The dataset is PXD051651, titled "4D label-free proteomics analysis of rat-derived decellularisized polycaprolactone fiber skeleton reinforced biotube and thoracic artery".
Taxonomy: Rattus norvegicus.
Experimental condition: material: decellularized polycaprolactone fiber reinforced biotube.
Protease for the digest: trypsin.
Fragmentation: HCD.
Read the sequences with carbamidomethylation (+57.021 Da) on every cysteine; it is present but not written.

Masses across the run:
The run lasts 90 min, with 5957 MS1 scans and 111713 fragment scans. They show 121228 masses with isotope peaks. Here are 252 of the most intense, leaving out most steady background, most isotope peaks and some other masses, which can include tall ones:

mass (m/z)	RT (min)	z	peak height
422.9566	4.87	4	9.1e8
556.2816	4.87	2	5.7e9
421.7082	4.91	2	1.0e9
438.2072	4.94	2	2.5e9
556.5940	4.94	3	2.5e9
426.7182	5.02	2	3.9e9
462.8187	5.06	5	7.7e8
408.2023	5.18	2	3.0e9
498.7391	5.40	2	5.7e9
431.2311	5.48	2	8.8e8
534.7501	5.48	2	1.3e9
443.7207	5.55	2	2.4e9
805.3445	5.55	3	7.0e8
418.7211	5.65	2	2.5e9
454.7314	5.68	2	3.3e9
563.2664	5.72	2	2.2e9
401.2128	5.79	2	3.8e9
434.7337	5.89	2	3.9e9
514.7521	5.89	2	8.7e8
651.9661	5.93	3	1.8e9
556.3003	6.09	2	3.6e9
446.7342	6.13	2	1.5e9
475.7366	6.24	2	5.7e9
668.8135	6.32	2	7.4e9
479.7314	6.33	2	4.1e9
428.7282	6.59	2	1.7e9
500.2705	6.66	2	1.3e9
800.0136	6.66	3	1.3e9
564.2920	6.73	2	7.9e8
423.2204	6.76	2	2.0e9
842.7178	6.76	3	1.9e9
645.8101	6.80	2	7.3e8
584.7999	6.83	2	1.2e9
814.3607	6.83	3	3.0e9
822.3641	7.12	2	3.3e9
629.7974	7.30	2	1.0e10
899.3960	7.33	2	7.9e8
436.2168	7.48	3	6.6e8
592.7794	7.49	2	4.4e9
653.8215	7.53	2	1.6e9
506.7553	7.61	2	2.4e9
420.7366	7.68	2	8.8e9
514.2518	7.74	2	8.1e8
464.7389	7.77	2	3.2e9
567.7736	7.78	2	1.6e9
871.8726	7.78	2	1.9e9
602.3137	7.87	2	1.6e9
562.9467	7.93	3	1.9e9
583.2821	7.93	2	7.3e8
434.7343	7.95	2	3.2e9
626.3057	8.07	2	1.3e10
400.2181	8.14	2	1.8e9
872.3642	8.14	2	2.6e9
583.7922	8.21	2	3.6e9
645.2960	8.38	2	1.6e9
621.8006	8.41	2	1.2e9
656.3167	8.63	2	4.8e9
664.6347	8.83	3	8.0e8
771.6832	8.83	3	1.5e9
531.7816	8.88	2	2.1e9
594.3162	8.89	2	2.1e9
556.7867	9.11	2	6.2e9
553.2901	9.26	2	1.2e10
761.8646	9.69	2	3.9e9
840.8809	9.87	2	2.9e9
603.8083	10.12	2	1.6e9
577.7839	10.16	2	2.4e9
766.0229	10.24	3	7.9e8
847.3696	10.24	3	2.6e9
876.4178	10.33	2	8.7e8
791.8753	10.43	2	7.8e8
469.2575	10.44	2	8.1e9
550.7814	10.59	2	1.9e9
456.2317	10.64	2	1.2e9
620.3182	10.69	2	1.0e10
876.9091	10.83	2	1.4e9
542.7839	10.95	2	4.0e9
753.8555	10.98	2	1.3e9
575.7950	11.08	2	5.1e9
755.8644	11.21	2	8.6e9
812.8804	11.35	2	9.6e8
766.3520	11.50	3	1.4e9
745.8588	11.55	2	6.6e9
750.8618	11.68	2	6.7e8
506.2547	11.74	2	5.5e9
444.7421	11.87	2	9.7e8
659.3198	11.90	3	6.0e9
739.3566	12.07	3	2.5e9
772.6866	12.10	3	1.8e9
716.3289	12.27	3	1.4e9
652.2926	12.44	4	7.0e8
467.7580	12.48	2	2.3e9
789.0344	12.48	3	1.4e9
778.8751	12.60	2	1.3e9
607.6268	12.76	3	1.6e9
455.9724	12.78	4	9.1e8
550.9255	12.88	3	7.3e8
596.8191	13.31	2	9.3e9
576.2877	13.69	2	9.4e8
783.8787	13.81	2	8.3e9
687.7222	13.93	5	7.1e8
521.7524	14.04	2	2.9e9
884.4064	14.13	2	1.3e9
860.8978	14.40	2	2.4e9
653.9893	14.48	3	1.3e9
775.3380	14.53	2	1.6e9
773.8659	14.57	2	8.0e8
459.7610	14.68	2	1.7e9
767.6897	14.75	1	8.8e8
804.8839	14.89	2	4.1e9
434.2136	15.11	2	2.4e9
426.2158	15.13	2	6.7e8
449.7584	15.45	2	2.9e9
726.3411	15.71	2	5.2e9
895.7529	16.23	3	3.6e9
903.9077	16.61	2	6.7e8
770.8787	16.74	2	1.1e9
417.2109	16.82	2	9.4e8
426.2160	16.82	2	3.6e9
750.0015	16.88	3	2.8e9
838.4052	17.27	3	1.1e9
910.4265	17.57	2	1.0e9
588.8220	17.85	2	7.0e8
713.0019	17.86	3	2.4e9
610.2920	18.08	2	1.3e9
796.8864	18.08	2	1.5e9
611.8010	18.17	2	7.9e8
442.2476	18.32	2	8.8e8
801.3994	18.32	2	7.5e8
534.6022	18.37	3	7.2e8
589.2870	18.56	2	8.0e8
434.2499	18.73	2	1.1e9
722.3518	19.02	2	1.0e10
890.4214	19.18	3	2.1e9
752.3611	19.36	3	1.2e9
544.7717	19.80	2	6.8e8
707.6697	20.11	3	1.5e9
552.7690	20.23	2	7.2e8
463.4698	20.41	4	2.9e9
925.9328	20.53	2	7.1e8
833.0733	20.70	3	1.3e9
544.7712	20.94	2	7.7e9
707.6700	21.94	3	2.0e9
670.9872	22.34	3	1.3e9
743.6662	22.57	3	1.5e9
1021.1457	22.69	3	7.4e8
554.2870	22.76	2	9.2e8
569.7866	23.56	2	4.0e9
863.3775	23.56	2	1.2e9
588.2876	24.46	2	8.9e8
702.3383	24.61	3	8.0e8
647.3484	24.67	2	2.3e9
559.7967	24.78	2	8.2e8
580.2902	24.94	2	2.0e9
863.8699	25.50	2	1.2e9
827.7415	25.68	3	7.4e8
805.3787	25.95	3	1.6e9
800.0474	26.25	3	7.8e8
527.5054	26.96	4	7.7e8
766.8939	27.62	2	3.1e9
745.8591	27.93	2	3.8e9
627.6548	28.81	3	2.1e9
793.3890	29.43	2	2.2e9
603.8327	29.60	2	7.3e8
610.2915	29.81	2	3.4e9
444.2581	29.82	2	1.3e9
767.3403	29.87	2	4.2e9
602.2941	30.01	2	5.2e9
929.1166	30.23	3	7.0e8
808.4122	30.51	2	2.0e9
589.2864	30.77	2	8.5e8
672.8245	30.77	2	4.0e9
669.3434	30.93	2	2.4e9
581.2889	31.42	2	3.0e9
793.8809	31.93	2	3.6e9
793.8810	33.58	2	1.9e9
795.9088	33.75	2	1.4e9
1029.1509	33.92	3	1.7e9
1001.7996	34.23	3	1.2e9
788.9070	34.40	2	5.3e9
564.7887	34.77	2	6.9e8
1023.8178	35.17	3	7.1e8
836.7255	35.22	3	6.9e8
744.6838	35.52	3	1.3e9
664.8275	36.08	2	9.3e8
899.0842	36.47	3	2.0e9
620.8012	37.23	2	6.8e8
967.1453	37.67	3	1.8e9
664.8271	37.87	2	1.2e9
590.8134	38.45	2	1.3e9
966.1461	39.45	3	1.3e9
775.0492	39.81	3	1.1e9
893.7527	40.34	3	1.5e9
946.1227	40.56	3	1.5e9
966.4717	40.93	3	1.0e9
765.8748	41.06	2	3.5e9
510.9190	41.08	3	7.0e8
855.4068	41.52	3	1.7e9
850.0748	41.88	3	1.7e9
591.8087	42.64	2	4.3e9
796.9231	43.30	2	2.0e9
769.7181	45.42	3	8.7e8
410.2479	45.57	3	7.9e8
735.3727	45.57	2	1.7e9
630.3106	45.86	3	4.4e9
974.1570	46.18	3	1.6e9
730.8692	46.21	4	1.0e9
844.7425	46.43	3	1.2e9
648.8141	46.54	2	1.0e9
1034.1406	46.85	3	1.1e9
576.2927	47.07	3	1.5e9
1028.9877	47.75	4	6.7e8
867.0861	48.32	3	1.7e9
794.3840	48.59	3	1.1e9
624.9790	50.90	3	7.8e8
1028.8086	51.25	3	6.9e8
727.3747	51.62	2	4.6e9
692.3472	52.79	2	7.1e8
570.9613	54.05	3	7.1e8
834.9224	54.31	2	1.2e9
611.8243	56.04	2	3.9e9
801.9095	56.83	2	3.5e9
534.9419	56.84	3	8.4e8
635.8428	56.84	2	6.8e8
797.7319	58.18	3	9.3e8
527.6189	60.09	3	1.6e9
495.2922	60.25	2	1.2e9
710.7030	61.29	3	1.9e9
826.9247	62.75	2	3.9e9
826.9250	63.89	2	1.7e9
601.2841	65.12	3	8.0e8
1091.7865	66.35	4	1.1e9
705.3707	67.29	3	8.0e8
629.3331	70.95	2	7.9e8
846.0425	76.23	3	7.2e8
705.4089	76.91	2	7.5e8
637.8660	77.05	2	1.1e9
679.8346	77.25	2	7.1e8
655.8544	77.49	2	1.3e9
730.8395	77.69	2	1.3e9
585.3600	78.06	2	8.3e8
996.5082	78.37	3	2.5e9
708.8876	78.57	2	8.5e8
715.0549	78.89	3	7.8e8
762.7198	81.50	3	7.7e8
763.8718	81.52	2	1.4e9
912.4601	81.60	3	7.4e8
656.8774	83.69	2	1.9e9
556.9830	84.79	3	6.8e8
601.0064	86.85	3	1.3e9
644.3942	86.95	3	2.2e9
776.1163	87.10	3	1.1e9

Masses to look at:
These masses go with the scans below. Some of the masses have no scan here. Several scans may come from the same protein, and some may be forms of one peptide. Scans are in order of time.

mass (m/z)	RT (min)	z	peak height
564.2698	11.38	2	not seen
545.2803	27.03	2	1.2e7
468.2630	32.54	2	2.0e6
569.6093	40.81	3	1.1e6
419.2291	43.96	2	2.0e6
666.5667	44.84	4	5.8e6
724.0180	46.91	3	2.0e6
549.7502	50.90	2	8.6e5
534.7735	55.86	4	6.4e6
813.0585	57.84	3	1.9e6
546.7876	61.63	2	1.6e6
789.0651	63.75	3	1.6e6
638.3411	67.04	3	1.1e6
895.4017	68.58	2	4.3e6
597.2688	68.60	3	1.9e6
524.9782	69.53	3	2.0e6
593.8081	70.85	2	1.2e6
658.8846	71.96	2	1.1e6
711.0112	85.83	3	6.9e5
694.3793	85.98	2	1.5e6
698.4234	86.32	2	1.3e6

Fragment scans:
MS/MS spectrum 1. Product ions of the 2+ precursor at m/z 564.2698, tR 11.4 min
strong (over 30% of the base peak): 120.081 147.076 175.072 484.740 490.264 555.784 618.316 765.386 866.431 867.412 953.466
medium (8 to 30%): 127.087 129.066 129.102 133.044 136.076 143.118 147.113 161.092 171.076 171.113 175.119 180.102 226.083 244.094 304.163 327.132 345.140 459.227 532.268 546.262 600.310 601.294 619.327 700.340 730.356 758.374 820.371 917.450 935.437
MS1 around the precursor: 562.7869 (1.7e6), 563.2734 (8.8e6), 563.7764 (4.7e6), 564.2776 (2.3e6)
Top candidate: SSSTFQSVER (prob. 99%)
Protein: C5a anaphylatoxin chemotactic receptor 1 (C5ar1, P97520)
Peak labels:
Imm-F	120.081
a2	147.076
b2	175.072
y1	175.119
b3-H2O	244.094
y2	304.163
b4-H2O	345.140
y4	490.264
y5-H2O	600.310
y5-NH3	601.294
y5	618.316
y6	765.386
y7	866.431
y8	953.466

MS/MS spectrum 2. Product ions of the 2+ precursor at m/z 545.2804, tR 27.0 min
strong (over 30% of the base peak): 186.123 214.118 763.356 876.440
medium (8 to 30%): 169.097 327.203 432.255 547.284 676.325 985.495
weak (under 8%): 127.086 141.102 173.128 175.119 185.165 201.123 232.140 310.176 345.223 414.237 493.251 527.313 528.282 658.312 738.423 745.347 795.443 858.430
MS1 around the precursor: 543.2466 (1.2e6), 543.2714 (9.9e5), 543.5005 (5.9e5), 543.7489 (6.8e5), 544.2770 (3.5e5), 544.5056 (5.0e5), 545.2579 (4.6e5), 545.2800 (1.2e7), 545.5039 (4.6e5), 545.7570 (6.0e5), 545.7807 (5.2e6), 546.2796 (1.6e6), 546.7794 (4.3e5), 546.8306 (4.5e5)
Top candidate: NVLSEDSLGR (prob. 99%)
Protein: C5a anaphylatoxin chemotactic receptor 1 (C5ar1, P97520)
Peak labels:
int(LS-CO)	173.128
y1	175.119
a2	186.123
int(LS)	201.123
b2	214.118
y2	232.140
b3-NH3	310.176
b3	327.203
y3	345.223
b4	414.237
y4	432.255
y5	547.284
b6	658.312
y6	676.325
y7	763.356
y8	876.440

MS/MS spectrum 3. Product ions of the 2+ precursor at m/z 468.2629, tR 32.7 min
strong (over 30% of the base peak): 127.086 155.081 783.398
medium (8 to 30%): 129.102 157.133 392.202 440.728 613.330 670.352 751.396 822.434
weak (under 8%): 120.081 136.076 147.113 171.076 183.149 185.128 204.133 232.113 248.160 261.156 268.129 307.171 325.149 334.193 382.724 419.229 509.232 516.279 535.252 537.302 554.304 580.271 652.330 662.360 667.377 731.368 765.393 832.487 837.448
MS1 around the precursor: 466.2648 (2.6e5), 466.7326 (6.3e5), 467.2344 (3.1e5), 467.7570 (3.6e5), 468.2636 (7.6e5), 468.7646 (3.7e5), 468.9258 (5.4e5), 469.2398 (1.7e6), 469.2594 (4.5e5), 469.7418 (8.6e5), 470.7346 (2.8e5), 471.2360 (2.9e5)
Top candidate: IAVDYLNK (prob. 90%)
Protein: Alpha-2-HS-glycoprotein (Ahsg, P24090)
Peak labels:
y1-H2O	129.102
Imm-Y	136.076
y1	147.113
a2	157.133
b2	185.128
y2	261.156
y4	537.302
y5	652.330
y6	751.396
y7	822.434

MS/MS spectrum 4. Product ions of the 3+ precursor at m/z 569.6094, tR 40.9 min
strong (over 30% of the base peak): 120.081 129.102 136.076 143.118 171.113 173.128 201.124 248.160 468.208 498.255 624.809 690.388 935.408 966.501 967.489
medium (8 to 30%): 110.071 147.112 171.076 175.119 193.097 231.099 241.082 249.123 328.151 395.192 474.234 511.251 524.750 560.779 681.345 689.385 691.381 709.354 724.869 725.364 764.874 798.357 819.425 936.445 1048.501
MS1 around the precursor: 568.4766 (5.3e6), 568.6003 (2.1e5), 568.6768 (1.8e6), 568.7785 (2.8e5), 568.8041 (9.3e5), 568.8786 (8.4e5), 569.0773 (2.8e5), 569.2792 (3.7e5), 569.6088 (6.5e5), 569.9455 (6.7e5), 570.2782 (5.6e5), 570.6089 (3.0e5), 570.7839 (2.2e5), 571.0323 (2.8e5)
Top candidate: EESISILHEEYETK (prob. 99%)
Protein: Golgin subfamily A member 4 (Golga4, Q5U4E6)
Peak labels:
Imm-H	110.071
y1-H2O	129.102
Imm-Y	136.076
y1	147.112
a2	231.099
b2-H2O	241.082
y2	248.160
y7++	468.208
y8++	524.750
y10++	624.809
y11++	681.345
y12++	724.869
y12++ isotope	725.364
y6	798.357
y7	935.408
y8	1048.501

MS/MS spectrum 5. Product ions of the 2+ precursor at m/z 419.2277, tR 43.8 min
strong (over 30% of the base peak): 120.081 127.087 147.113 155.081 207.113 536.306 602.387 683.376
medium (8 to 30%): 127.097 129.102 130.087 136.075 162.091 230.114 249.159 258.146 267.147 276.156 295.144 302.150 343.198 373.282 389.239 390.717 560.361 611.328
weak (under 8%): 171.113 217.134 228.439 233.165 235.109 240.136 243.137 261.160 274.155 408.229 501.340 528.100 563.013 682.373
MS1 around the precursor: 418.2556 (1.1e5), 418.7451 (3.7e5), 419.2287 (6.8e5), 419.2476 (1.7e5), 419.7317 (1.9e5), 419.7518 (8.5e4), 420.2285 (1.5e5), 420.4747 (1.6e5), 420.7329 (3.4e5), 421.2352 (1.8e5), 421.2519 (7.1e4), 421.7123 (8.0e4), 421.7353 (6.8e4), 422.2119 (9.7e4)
Top candidate: GPFFIEK (prob. 99%)
Protein: C5a anaphylatoxin chemotactic receptor 1 (C5ar1, P97520)
Peak labels:
Imm-F	120.081
a2	127.087
y1-H2O	129.102
y1-NH3	130.087
y1	147.113
b2	155.081
int(FI-CO)	233.165
y2-H2O	258.146
int(FI)	261.160
int(FF-CO)	267.147
a3	274.155
y2	276.156
int(FF)	295.144
b3	302.150
y3	389.239
y6++	390.717
int(FFI)	408.229
y4	536.306
y5	683.376

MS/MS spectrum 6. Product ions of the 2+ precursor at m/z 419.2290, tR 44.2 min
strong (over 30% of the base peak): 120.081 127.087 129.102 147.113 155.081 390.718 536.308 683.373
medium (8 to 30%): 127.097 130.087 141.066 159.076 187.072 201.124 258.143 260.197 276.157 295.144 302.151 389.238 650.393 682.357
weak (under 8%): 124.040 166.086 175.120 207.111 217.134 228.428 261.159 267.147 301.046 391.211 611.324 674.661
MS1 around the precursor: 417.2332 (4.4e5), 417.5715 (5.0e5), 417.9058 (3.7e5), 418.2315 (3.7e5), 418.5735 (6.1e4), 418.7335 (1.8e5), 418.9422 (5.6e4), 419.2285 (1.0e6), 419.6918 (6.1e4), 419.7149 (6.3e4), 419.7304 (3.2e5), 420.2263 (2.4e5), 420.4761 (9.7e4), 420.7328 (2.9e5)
The same precursor as scan 5 and at about the same time. The peaks in common include that scan's b2, b3, y1, y2, y3, y4, y5 and y6++.
Top candidate: GPFFIEK (prob. 99%)
Protein: C5a anaphylatoxin chemotactic receptor 1 (C5ar1, P97520)
Peak labels:
Imm-F	120.081
a2	127.087
y1-H2O	129.102
y1-NH3	130.087
y1	147.113
b2	155.081
y2-H2O	258.143
int(FI)	261.159
int(FF-CO)	267.147
y2	276.157
int(FF)	295.144
b3	302.151
y3	389.238
y6++	390.718
y4	536.308
y5	683.373

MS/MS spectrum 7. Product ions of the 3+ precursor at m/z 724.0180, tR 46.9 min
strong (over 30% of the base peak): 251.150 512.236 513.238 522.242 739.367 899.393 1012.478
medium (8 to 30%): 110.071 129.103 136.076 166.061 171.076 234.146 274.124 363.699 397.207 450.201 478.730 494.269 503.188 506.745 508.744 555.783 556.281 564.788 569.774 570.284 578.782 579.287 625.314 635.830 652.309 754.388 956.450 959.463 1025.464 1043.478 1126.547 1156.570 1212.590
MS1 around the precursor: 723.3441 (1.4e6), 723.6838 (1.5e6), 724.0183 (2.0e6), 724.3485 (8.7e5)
Top candidate: IHKDPYSDSILCNIDYSK picked at isotope +2 (prob. 99%)
Protein: C5a anaphylatoxin chemotactic receptor 1 (C5ar1, P97520)
Peak labels:
Imm-H	110.071
y1-H2O	129.103
Imm-Y	136.076
y2	234.146
b2	251.150
int(LC)	274.124
y3	397.207
y7++	450.201
b8++	478.730
b4	494.269
y8++	506.745
y4	512.236
b9-H2O++	513.238
b9++	522.242
b10-H2O++	569.774
b10++	578.782
b10++ isotope	579.287
y5	625.314
y6	739.367
b6	754.388
y7	899.393
b8	956.450
y16++	959.463
y8	1012.478
b9-H2O	1025.464
b9	1043.478
b10	1156.570
y10	1212.590

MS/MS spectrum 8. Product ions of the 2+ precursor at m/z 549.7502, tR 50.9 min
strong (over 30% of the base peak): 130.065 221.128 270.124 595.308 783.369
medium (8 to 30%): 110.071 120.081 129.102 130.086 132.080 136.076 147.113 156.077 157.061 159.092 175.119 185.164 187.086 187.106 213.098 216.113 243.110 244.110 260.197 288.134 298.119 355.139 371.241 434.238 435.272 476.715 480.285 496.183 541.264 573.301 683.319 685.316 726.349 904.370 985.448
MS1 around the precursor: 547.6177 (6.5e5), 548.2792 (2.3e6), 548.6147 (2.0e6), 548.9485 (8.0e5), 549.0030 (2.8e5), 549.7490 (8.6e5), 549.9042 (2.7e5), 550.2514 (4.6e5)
Top candidate: EWGMDGYIK (prob. 99%)
Protein: Procathepsin L (Ctsl, P07154)
Peak labels:
y1-H2O	129.102
y1-NH3	130.086
Imm-Y	136.076
y1	147.113
Imm-W	159.092
int(WG-CO)	216.113
int(WG)	244.110
y2	260.197
a2	288.134
b2-H2O	298.119
b3-H2O	355.139
y8-NH3++	476.715
y4	480.285
y5	595.308
y6	726.349
y7	783.369

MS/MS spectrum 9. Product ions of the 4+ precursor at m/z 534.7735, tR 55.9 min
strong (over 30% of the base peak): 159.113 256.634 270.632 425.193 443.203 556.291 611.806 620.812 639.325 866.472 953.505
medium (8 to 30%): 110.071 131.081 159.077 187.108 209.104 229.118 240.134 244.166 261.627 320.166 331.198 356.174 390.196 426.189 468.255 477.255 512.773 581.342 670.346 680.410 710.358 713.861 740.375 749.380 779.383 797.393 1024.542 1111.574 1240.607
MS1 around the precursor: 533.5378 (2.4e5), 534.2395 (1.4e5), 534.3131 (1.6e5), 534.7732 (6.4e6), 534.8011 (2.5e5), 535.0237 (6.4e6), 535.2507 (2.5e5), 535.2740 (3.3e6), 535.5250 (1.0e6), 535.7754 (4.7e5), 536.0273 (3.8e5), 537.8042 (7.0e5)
Top candidate: HAFSPVASVESASGEVLHSPK (prob. 99%)
Protein: Alpha-2-HS-glycoprotein (Ahsg, P24090)
Peak labels:
Imm-H	110.071
int(AS-CO)	131.081
int(AS)	159.077
int(SV-CO)	159.113
int(SV)	187.108
b2	209.104
int(VE)	229.118
y2	244.166
b5-H2O++	261.627
b5++	270.632
b6++	320.166
y3	331.198
b3	356.174
b8-H2O++	390.196
b4-H2O	425.193
b4	443.203
y4	468.255
y9++	477.255
y10++	512.773
y11++	556.291
y5	581.342
y12-H2O++	611.806
y12++	620.812
b6	639.325
y13++	670.346
y6	680.410
b7	710.358
y14++	713.861
y15-H2O++	740.375
y15++	749.380
b8-H2O	779.383
b8	797.393
y8	866.472
y9	953.505
y10	1024.542
y11	1111.574
y12	1240.607

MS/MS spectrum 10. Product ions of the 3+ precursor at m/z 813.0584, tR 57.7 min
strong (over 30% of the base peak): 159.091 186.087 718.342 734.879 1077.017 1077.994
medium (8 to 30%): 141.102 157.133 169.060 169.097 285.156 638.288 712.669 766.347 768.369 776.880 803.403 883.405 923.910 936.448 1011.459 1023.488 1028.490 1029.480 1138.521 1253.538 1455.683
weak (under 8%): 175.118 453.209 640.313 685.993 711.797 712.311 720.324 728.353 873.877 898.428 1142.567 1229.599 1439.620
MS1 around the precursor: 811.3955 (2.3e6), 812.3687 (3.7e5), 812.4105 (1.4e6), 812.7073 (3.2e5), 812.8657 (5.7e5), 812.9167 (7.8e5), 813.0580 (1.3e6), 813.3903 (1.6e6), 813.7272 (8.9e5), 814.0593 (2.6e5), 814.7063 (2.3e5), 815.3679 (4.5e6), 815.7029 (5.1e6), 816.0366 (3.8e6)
Top candidate: GQVPPLVTTECMIQDQGHSSPR (prob. 90%)
Protein: SEC24 homolog D, COPII coat complex component (ENSRNOG00000070921, A0A8I6AII2)
Peak labels:
b2-NH3	169.060
y1	175.118
b2	186.087
b3	285.156
y6	640.313
y19+++	718.342
y7	768.369
y15++	873.877
y8	883.405
y9	1011.459
y18++	1028.490
y19++	1077.017

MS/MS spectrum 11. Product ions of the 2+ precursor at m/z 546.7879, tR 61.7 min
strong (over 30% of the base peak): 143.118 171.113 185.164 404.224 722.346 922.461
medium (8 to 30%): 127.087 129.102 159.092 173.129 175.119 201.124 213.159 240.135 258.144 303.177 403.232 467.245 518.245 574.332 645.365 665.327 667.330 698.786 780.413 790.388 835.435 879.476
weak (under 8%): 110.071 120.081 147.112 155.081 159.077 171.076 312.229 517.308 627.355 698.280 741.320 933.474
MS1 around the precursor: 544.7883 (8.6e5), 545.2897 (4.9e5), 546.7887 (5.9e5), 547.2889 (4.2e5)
Top candidate: AVSLGFDLDR (prob. 99%)
Protein: Protein-serine O-palmitoleoyltransferase porcupine (Porcn, A0A8I5Y6B0)
Peak labels:
Imm-F	120.081
a2	143.118
b2	171.113
int(SL-CO)	173.129
y1	175.119
int(SL)	201.124
b3-H2O	240.135
b3	258.144
y3	403.232
y5	665.327
y6	722.346
y7	835.435
y8	922.461

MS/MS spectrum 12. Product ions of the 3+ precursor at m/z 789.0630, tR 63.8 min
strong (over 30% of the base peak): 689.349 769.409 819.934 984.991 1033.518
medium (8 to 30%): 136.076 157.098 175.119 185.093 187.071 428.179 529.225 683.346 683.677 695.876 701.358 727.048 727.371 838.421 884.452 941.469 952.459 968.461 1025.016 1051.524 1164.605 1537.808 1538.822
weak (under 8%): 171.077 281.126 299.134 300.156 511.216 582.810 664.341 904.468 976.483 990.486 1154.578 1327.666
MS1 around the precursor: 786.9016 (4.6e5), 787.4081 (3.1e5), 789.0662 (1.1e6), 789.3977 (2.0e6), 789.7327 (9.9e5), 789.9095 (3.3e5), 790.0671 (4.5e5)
Top candidate: ADIPSNETPLYLVNHGESGPVR (prob. 99%)
Protein: SEC24 homolog D, COPII coat complex component (ENSRNOG00000070921, A0A8I6AII2)
Peak labels:
Imm-Y	136.076
int(PS-CO)	157.098
y1	175.119
int(PS)	185.093
b2	187.071
int(PSN-H2O)	281.126
int(PSN)	299.134
b3	300.156
int(PSNE)	428.179
int(PSNET)	529.225
y11++	582.810
y12++	664.341
y7-H2O	683.346
y19+++	689.349
y7	701.358
y14++	769.409
y15++	819.934
y8	838.421
y16++	884.452
y17++	941.469
y9	952.459
y18-NH3++	976.483
y18++	984.991
y19++	1033.518
y10	1051.524
y11	1164.605
y12	1327.666
y14	1537.808
y14 isotope	1538.822

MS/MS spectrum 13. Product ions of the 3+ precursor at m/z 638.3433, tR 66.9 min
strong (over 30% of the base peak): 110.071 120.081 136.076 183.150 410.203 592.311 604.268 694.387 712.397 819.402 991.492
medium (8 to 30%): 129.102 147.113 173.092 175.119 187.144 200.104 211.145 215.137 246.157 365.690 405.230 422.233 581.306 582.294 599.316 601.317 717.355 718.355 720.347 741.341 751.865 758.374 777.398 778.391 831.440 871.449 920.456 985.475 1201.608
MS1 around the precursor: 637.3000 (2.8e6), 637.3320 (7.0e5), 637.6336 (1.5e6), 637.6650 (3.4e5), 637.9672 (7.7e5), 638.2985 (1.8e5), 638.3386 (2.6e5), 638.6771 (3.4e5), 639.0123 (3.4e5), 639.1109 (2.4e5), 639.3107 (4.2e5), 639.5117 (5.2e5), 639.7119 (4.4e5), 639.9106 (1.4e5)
Top candidate: QATLGAGLPIATPCTTVNK (prob. 90%)
Protein: Acetyl-CoA acetyltransferase, mitochondrial (Acat1, P17764)
Peak labels:
y1-H2O	129.102
y1	147.113
int(AT)	173.092
int(LP-CO)	183.150
int(TL-CO)	187.144
b2	200.104
int(LP)	211.145
int(TL)	215.137
y7++	410.203
b7-H2O	581.306
b7-NH3	582.294
y11-H2O++	592.311
b7	599.316
y11++	601.317
b8-H2O	694.387
b8	712.397
y7	819.402
y8	920.456
y9	991.492
y11	1201.608

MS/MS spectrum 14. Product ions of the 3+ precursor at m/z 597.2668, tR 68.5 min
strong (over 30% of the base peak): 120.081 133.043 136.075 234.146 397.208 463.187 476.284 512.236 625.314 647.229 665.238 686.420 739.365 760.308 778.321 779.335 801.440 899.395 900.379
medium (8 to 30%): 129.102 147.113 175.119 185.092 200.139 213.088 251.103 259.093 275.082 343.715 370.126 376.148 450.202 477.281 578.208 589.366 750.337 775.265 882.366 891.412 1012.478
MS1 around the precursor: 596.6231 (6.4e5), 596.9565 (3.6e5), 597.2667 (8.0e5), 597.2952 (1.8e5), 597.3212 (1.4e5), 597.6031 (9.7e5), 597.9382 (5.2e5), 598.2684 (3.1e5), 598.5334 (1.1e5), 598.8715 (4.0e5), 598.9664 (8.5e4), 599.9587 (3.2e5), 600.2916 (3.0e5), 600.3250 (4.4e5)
Top candidate: DPYSDSILCNIDYSK (prob. 98%)
Protein: C5a anaphylatoxin chemotactic receptor 1 (C5ar1, P97520)
Peak labels:
y1-H2O	129.102
Imm-C(cam)	133.043
Imm-Y	136.075
y1	147.113
a2	185.092
b2	213.088
y2	234.146
int(YS)	251.103
int(CN)	275.082
b3	376.148
y3	397.208
y7++	450.202
b4	463.187
y4	512.236
b5	578.208
y5	625.314
b6-H2O	647.229
b6	665.238
y6	739.365
a7	750.337
b7-H2O	760.308
b7	778.321
y7-NH3	882.366
b8	891.412
y7	899.395
y8	1012.478
Likely also present: EEEEEELVDPLTTVR (3+, m/z 596.62): y1 175.119, b2 259.093, y4 476.284, y5 589.366, y6 686.420, b6 775.265

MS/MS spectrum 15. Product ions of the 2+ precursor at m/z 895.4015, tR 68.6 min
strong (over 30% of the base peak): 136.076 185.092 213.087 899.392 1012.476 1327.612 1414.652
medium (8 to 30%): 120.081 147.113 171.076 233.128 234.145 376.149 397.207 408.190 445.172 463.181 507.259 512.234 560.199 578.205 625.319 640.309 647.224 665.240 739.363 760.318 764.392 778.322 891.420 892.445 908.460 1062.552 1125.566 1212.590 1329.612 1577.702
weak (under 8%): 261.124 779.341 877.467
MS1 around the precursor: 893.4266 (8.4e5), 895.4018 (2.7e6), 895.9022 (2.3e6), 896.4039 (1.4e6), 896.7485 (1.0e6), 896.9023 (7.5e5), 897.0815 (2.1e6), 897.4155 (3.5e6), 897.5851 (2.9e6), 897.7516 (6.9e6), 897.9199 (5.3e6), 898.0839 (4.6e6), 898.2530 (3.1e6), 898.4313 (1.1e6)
The same neutral mass as scan 14, at another charge and at about the same time. Shared peaks include that scan's y1, y2, y3, y4, y5, y6, y7 and y8.
Top candidate: DPYSDSILCNIDYSK (prob. 99%)
Protein: C5a anaphylatoxin chemotactic receptor 1 (C5ar1, P97520)
Peak labels:
Imm-Y	136.076
y1	147.113
a2	185.092
b2	213.087
int(PY-CO)	233.128
y2	234.145
int(PY)	261.124
b3	376.149
y3	397.207
b4-H2O	445.172
b4	463.181
y4	512.234
b5-H2O	560.199
b5	578.205
y5	625.319
b6-H2O	647.224
b6	665.240
y6	739.363
b7-H2O	760.318
b7	778.322
y7	899.392
y8	1012.476
y9	1125.566
y10	1212.590
y11	1327.612
y12	1414.652
y13	1577.702

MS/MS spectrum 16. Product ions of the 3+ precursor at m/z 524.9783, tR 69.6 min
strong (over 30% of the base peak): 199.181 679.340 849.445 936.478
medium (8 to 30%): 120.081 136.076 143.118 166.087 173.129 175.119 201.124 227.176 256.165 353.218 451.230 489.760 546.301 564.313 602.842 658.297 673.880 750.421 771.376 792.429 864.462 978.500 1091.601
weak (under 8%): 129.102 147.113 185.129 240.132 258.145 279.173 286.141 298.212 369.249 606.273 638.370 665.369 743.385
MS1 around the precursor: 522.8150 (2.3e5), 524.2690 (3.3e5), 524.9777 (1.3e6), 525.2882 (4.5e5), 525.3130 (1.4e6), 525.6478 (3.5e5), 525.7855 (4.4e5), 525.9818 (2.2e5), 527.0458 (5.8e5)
Top candidate: LLAALLNNPHLVER (prob. 99%)
Protein: RCG63619 (Ncbp2as2, A6IRV0)
Peak labels:
y1	175.119
a2	199.181
b2	227.176
int(LAA)	256.165
b3	298.212
b4	369.249
y8++	489.760
y9++	546.301
y10++	602.842
y11++	638.370
y12-NH3++	665.369
y12++	673.880
y6	750.421
y7	864.462
y8	978.500
y9	1091.601

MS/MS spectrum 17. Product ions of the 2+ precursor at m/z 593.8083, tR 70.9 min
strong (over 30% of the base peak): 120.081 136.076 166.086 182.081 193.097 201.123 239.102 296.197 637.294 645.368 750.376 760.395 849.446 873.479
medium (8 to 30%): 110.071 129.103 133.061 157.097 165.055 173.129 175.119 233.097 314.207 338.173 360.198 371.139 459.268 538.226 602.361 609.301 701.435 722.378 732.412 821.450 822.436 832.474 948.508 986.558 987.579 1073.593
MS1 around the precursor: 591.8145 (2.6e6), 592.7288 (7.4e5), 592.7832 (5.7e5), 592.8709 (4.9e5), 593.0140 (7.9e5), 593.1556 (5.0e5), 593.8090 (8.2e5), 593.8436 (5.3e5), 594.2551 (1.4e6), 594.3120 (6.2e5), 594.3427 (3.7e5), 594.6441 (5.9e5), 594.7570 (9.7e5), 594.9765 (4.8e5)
Top candidate: DLDHGVLVVGY (prob. 99%)
Protein: Procathepsin L (Ctsl, P07154)
Peak labels:
Imm-H	110.071
int(GV-CO)	129.103
Imm-Y	136.076
int(GV)	157.097
y1	182.081
a2	201.123
y2	239.102
y3	338.173
b5	538.226
a6	609.301
b6	637.294
a7	722.378
b7	750.376
a8	821.450
b8	849.446
b9	948.508

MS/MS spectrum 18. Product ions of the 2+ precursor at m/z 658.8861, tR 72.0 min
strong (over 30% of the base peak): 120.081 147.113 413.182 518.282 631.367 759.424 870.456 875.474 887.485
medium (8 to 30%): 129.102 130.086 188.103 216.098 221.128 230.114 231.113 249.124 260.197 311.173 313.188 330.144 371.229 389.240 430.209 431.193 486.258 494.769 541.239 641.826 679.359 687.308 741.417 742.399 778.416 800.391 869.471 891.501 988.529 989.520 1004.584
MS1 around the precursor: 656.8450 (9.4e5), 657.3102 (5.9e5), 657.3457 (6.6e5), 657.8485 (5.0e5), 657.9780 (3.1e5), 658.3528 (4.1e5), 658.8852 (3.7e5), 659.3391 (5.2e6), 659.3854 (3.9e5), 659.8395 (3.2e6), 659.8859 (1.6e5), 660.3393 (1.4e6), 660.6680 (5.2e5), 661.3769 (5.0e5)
Top candidate: LAQILSACILSK (prob. 90%)
Protein: Protein-serine O-palmitoleoyltransferase porcupine (Porcn, A0A8I5Y6B0)
Peak labels:
y1-H2O	129.102
y1-NH3	130.086
y1	147.113
b3	313.188
y7	778.416
y8	891.501
y9	1004.584

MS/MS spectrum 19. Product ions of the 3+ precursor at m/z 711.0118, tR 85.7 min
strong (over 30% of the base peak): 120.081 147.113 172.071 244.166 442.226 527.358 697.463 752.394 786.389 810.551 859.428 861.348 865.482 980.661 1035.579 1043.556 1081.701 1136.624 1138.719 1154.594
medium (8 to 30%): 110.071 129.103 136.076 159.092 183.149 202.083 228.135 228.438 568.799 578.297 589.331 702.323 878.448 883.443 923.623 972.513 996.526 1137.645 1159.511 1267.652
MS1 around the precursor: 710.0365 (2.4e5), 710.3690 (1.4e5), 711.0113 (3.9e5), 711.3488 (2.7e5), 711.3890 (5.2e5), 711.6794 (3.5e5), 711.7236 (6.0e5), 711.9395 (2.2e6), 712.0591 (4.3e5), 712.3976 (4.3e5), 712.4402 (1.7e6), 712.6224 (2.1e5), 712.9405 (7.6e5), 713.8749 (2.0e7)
Top candidate: NSEICQEVQAICDALGVPK (prob. 90%)
Protein: Family with sequence similarity 98, member B (Fam98b, D4AE02)
Peak labels:
y1-H2O	129.103
y1	147.113
b2	202.083
y2	244.166
y8	859.428
b7	861.348
y9	972.513
y10	1043.556
y11-NH3	1154.594
b10	1159.511
Likely also present: RLWNTDPLTGILYQINSK (3+, m/z 711.39): y5 589.331, y6 752.394, b6 786.389, y7 865.482, b7 883.443, b8 996.526, y9 1035.579

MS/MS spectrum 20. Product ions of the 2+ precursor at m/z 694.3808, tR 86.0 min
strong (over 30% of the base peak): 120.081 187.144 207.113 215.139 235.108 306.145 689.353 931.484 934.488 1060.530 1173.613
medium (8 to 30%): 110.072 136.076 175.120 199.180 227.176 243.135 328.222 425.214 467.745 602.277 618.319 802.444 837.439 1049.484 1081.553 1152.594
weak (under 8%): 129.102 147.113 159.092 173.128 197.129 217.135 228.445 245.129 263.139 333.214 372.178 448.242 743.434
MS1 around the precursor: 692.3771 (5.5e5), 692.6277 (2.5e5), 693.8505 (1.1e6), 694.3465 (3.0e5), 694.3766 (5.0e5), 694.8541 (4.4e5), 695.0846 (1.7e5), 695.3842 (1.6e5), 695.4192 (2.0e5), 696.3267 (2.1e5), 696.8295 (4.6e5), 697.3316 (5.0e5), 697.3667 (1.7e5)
Top candidate: TLLEELASQLDR (prob. 90%)
Protein: Golgin subfamily A member 4 (Golga4, Q5U4E6)
Peak labels:
y1	175.120
a2	187.144
b2-H2O	197.129
b2	215.139
b3	328.222
int(LEE)	372.178
y5	618.319
y6	689.353
y7	802.444
y8	931.484
y9	1060.530
y10	1173.613

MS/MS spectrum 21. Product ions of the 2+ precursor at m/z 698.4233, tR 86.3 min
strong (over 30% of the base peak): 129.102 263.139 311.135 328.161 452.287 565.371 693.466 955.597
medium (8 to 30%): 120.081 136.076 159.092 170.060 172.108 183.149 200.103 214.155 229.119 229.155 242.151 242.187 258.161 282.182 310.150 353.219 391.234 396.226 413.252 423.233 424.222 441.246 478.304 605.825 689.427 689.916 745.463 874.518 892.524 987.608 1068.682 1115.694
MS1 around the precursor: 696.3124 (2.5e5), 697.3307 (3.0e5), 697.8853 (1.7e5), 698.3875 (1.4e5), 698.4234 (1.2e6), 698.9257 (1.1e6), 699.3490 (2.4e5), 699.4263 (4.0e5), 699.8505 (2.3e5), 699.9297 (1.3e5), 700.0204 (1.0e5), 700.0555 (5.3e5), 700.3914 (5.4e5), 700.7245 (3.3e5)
Top candidate: QAQIPLAAVIKPF (prob. 99%)
Protein: SEC24 homolog D, COPII coat complex component (ENSRNOG00000070921, A0A8I6AII2)
Peak labels:
Imm-F	120.081
a2	172.108
b2	200.103
int(QI-CO)	214.155
int(QI)	242.151
int(IK)	242.187
y2	263.139
int(PLA)	282.182
b3-H2O	310.150
b3-NH3	311.135
b3	328.161
int(PLAA)	353.219
y3	391.234
a4	413.252
b4-H2O	423.233
b4-NH3	424.222
b4	441.246
int(QIPL)	452.287
y9++	478.304
int(PLAAVI)	565.371
y7	745.463
b9-H2O	874.518
b9	892.524
y9	955.597
b10-H2O	987.608
y10	1068.682
b11-H2O	1115.694

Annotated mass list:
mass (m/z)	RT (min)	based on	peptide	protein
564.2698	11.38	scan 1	SSSTFQSVER	C5ar1
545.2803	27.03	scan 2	NVLSEDSLGR	C5ar1
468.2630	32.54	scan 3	IAVDYLNK	Ahsg
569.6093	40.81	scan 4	EESISILHEEYETK	Golga4
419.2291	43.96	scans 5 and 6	GPFFIEK	C5ar1
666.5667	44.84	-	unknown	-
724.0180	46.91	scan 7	IHKDPYSDSILCNIDYSK picked at isotope +2	C5ar1
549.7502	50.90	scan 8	EWGMDGYIK	Ctsl
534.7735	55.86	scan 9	HAFSPVASVESASGEVLHSPK	Ahsg
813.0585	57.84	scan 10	GQVPPLVTTECMIQDQGHSSPR	SEC24 homolog D, COPII coat complex component (A0A8I6AII2)
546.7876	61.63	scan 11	AVSLGFDLDR	Porcn
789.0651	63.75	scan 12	ADIPSNETPLYLVNHGESGPVR	SEC24 homolog D, COPII coat complex component (A0A8I6AII2)
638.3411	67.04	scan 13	QATLGAGLPIATPCTTVNK	Acat1
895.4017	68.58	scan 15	DPYSDSILCNIDYSK	C5ar1
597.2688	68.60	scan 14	DPYSDSILCNIDYSK	C5ar1
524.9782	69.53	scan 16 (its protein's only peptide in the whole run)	LLAALLNNPHLVER	Ncbp2as2 (rests on one peptide)
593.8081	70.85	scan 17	DLDHGVLVVGY	Ctsl
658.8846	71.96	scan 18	LAQILSACILSK	Porcn
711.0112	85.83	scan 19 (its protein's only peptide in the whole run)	NSEICQEVQAICDALGVPK	Fam98b (rests on one peptide)
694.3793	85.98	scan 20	TLLEELASQLDR	Golga4
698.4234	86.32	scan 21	QAQIPLAAVIKPF	SEC24 homolog D, COPII coat complex component (A0A8I6AII2)

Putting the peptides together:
- Scans 1, 2, 5, 6, 7, 14 and 15: 5 peptides of C5a anaphylatoxin chemotactic receptor 1 (C5ar1, P97520). These scans cover residues 178-202, 273-282 and 323-332 of its 352 residues.
- Scans 3 and 9: 2 peptides of Alpha-2-HS-glycoprotein (Ahsg, P24090). These scans cover residues 43-50 and 306-326 of its 352 residues.
- Scans 4 and 20: 2 peptides of Golgin subfamily A member 4 (Golga4, Q5U4E6). These scans cover residues 977-990 and 1249-1260 of its 2259 residues.
- Scans 8 and 17: 2 peptides of Procathepsin L (Ctsl, P07154). These scans cover residues 273-283 and 305-313 of its 334 residues.
- Scans 10, 12 and 21: 3 peptides of SEC24 homolog D, COPII coat complex component (ENSRNOG00000070921, A0A8I6AII2). These scans cover residues 309-330 and 348-382 of its 1052 residues.
- Scans 11 and 18: 2 peptides of Protein-serine O-palmitoleoyltransferase porcupine (Porcn, A0A8I5Y6B0). These scans cover residues 134-143 and 368-379 of its 461 residues.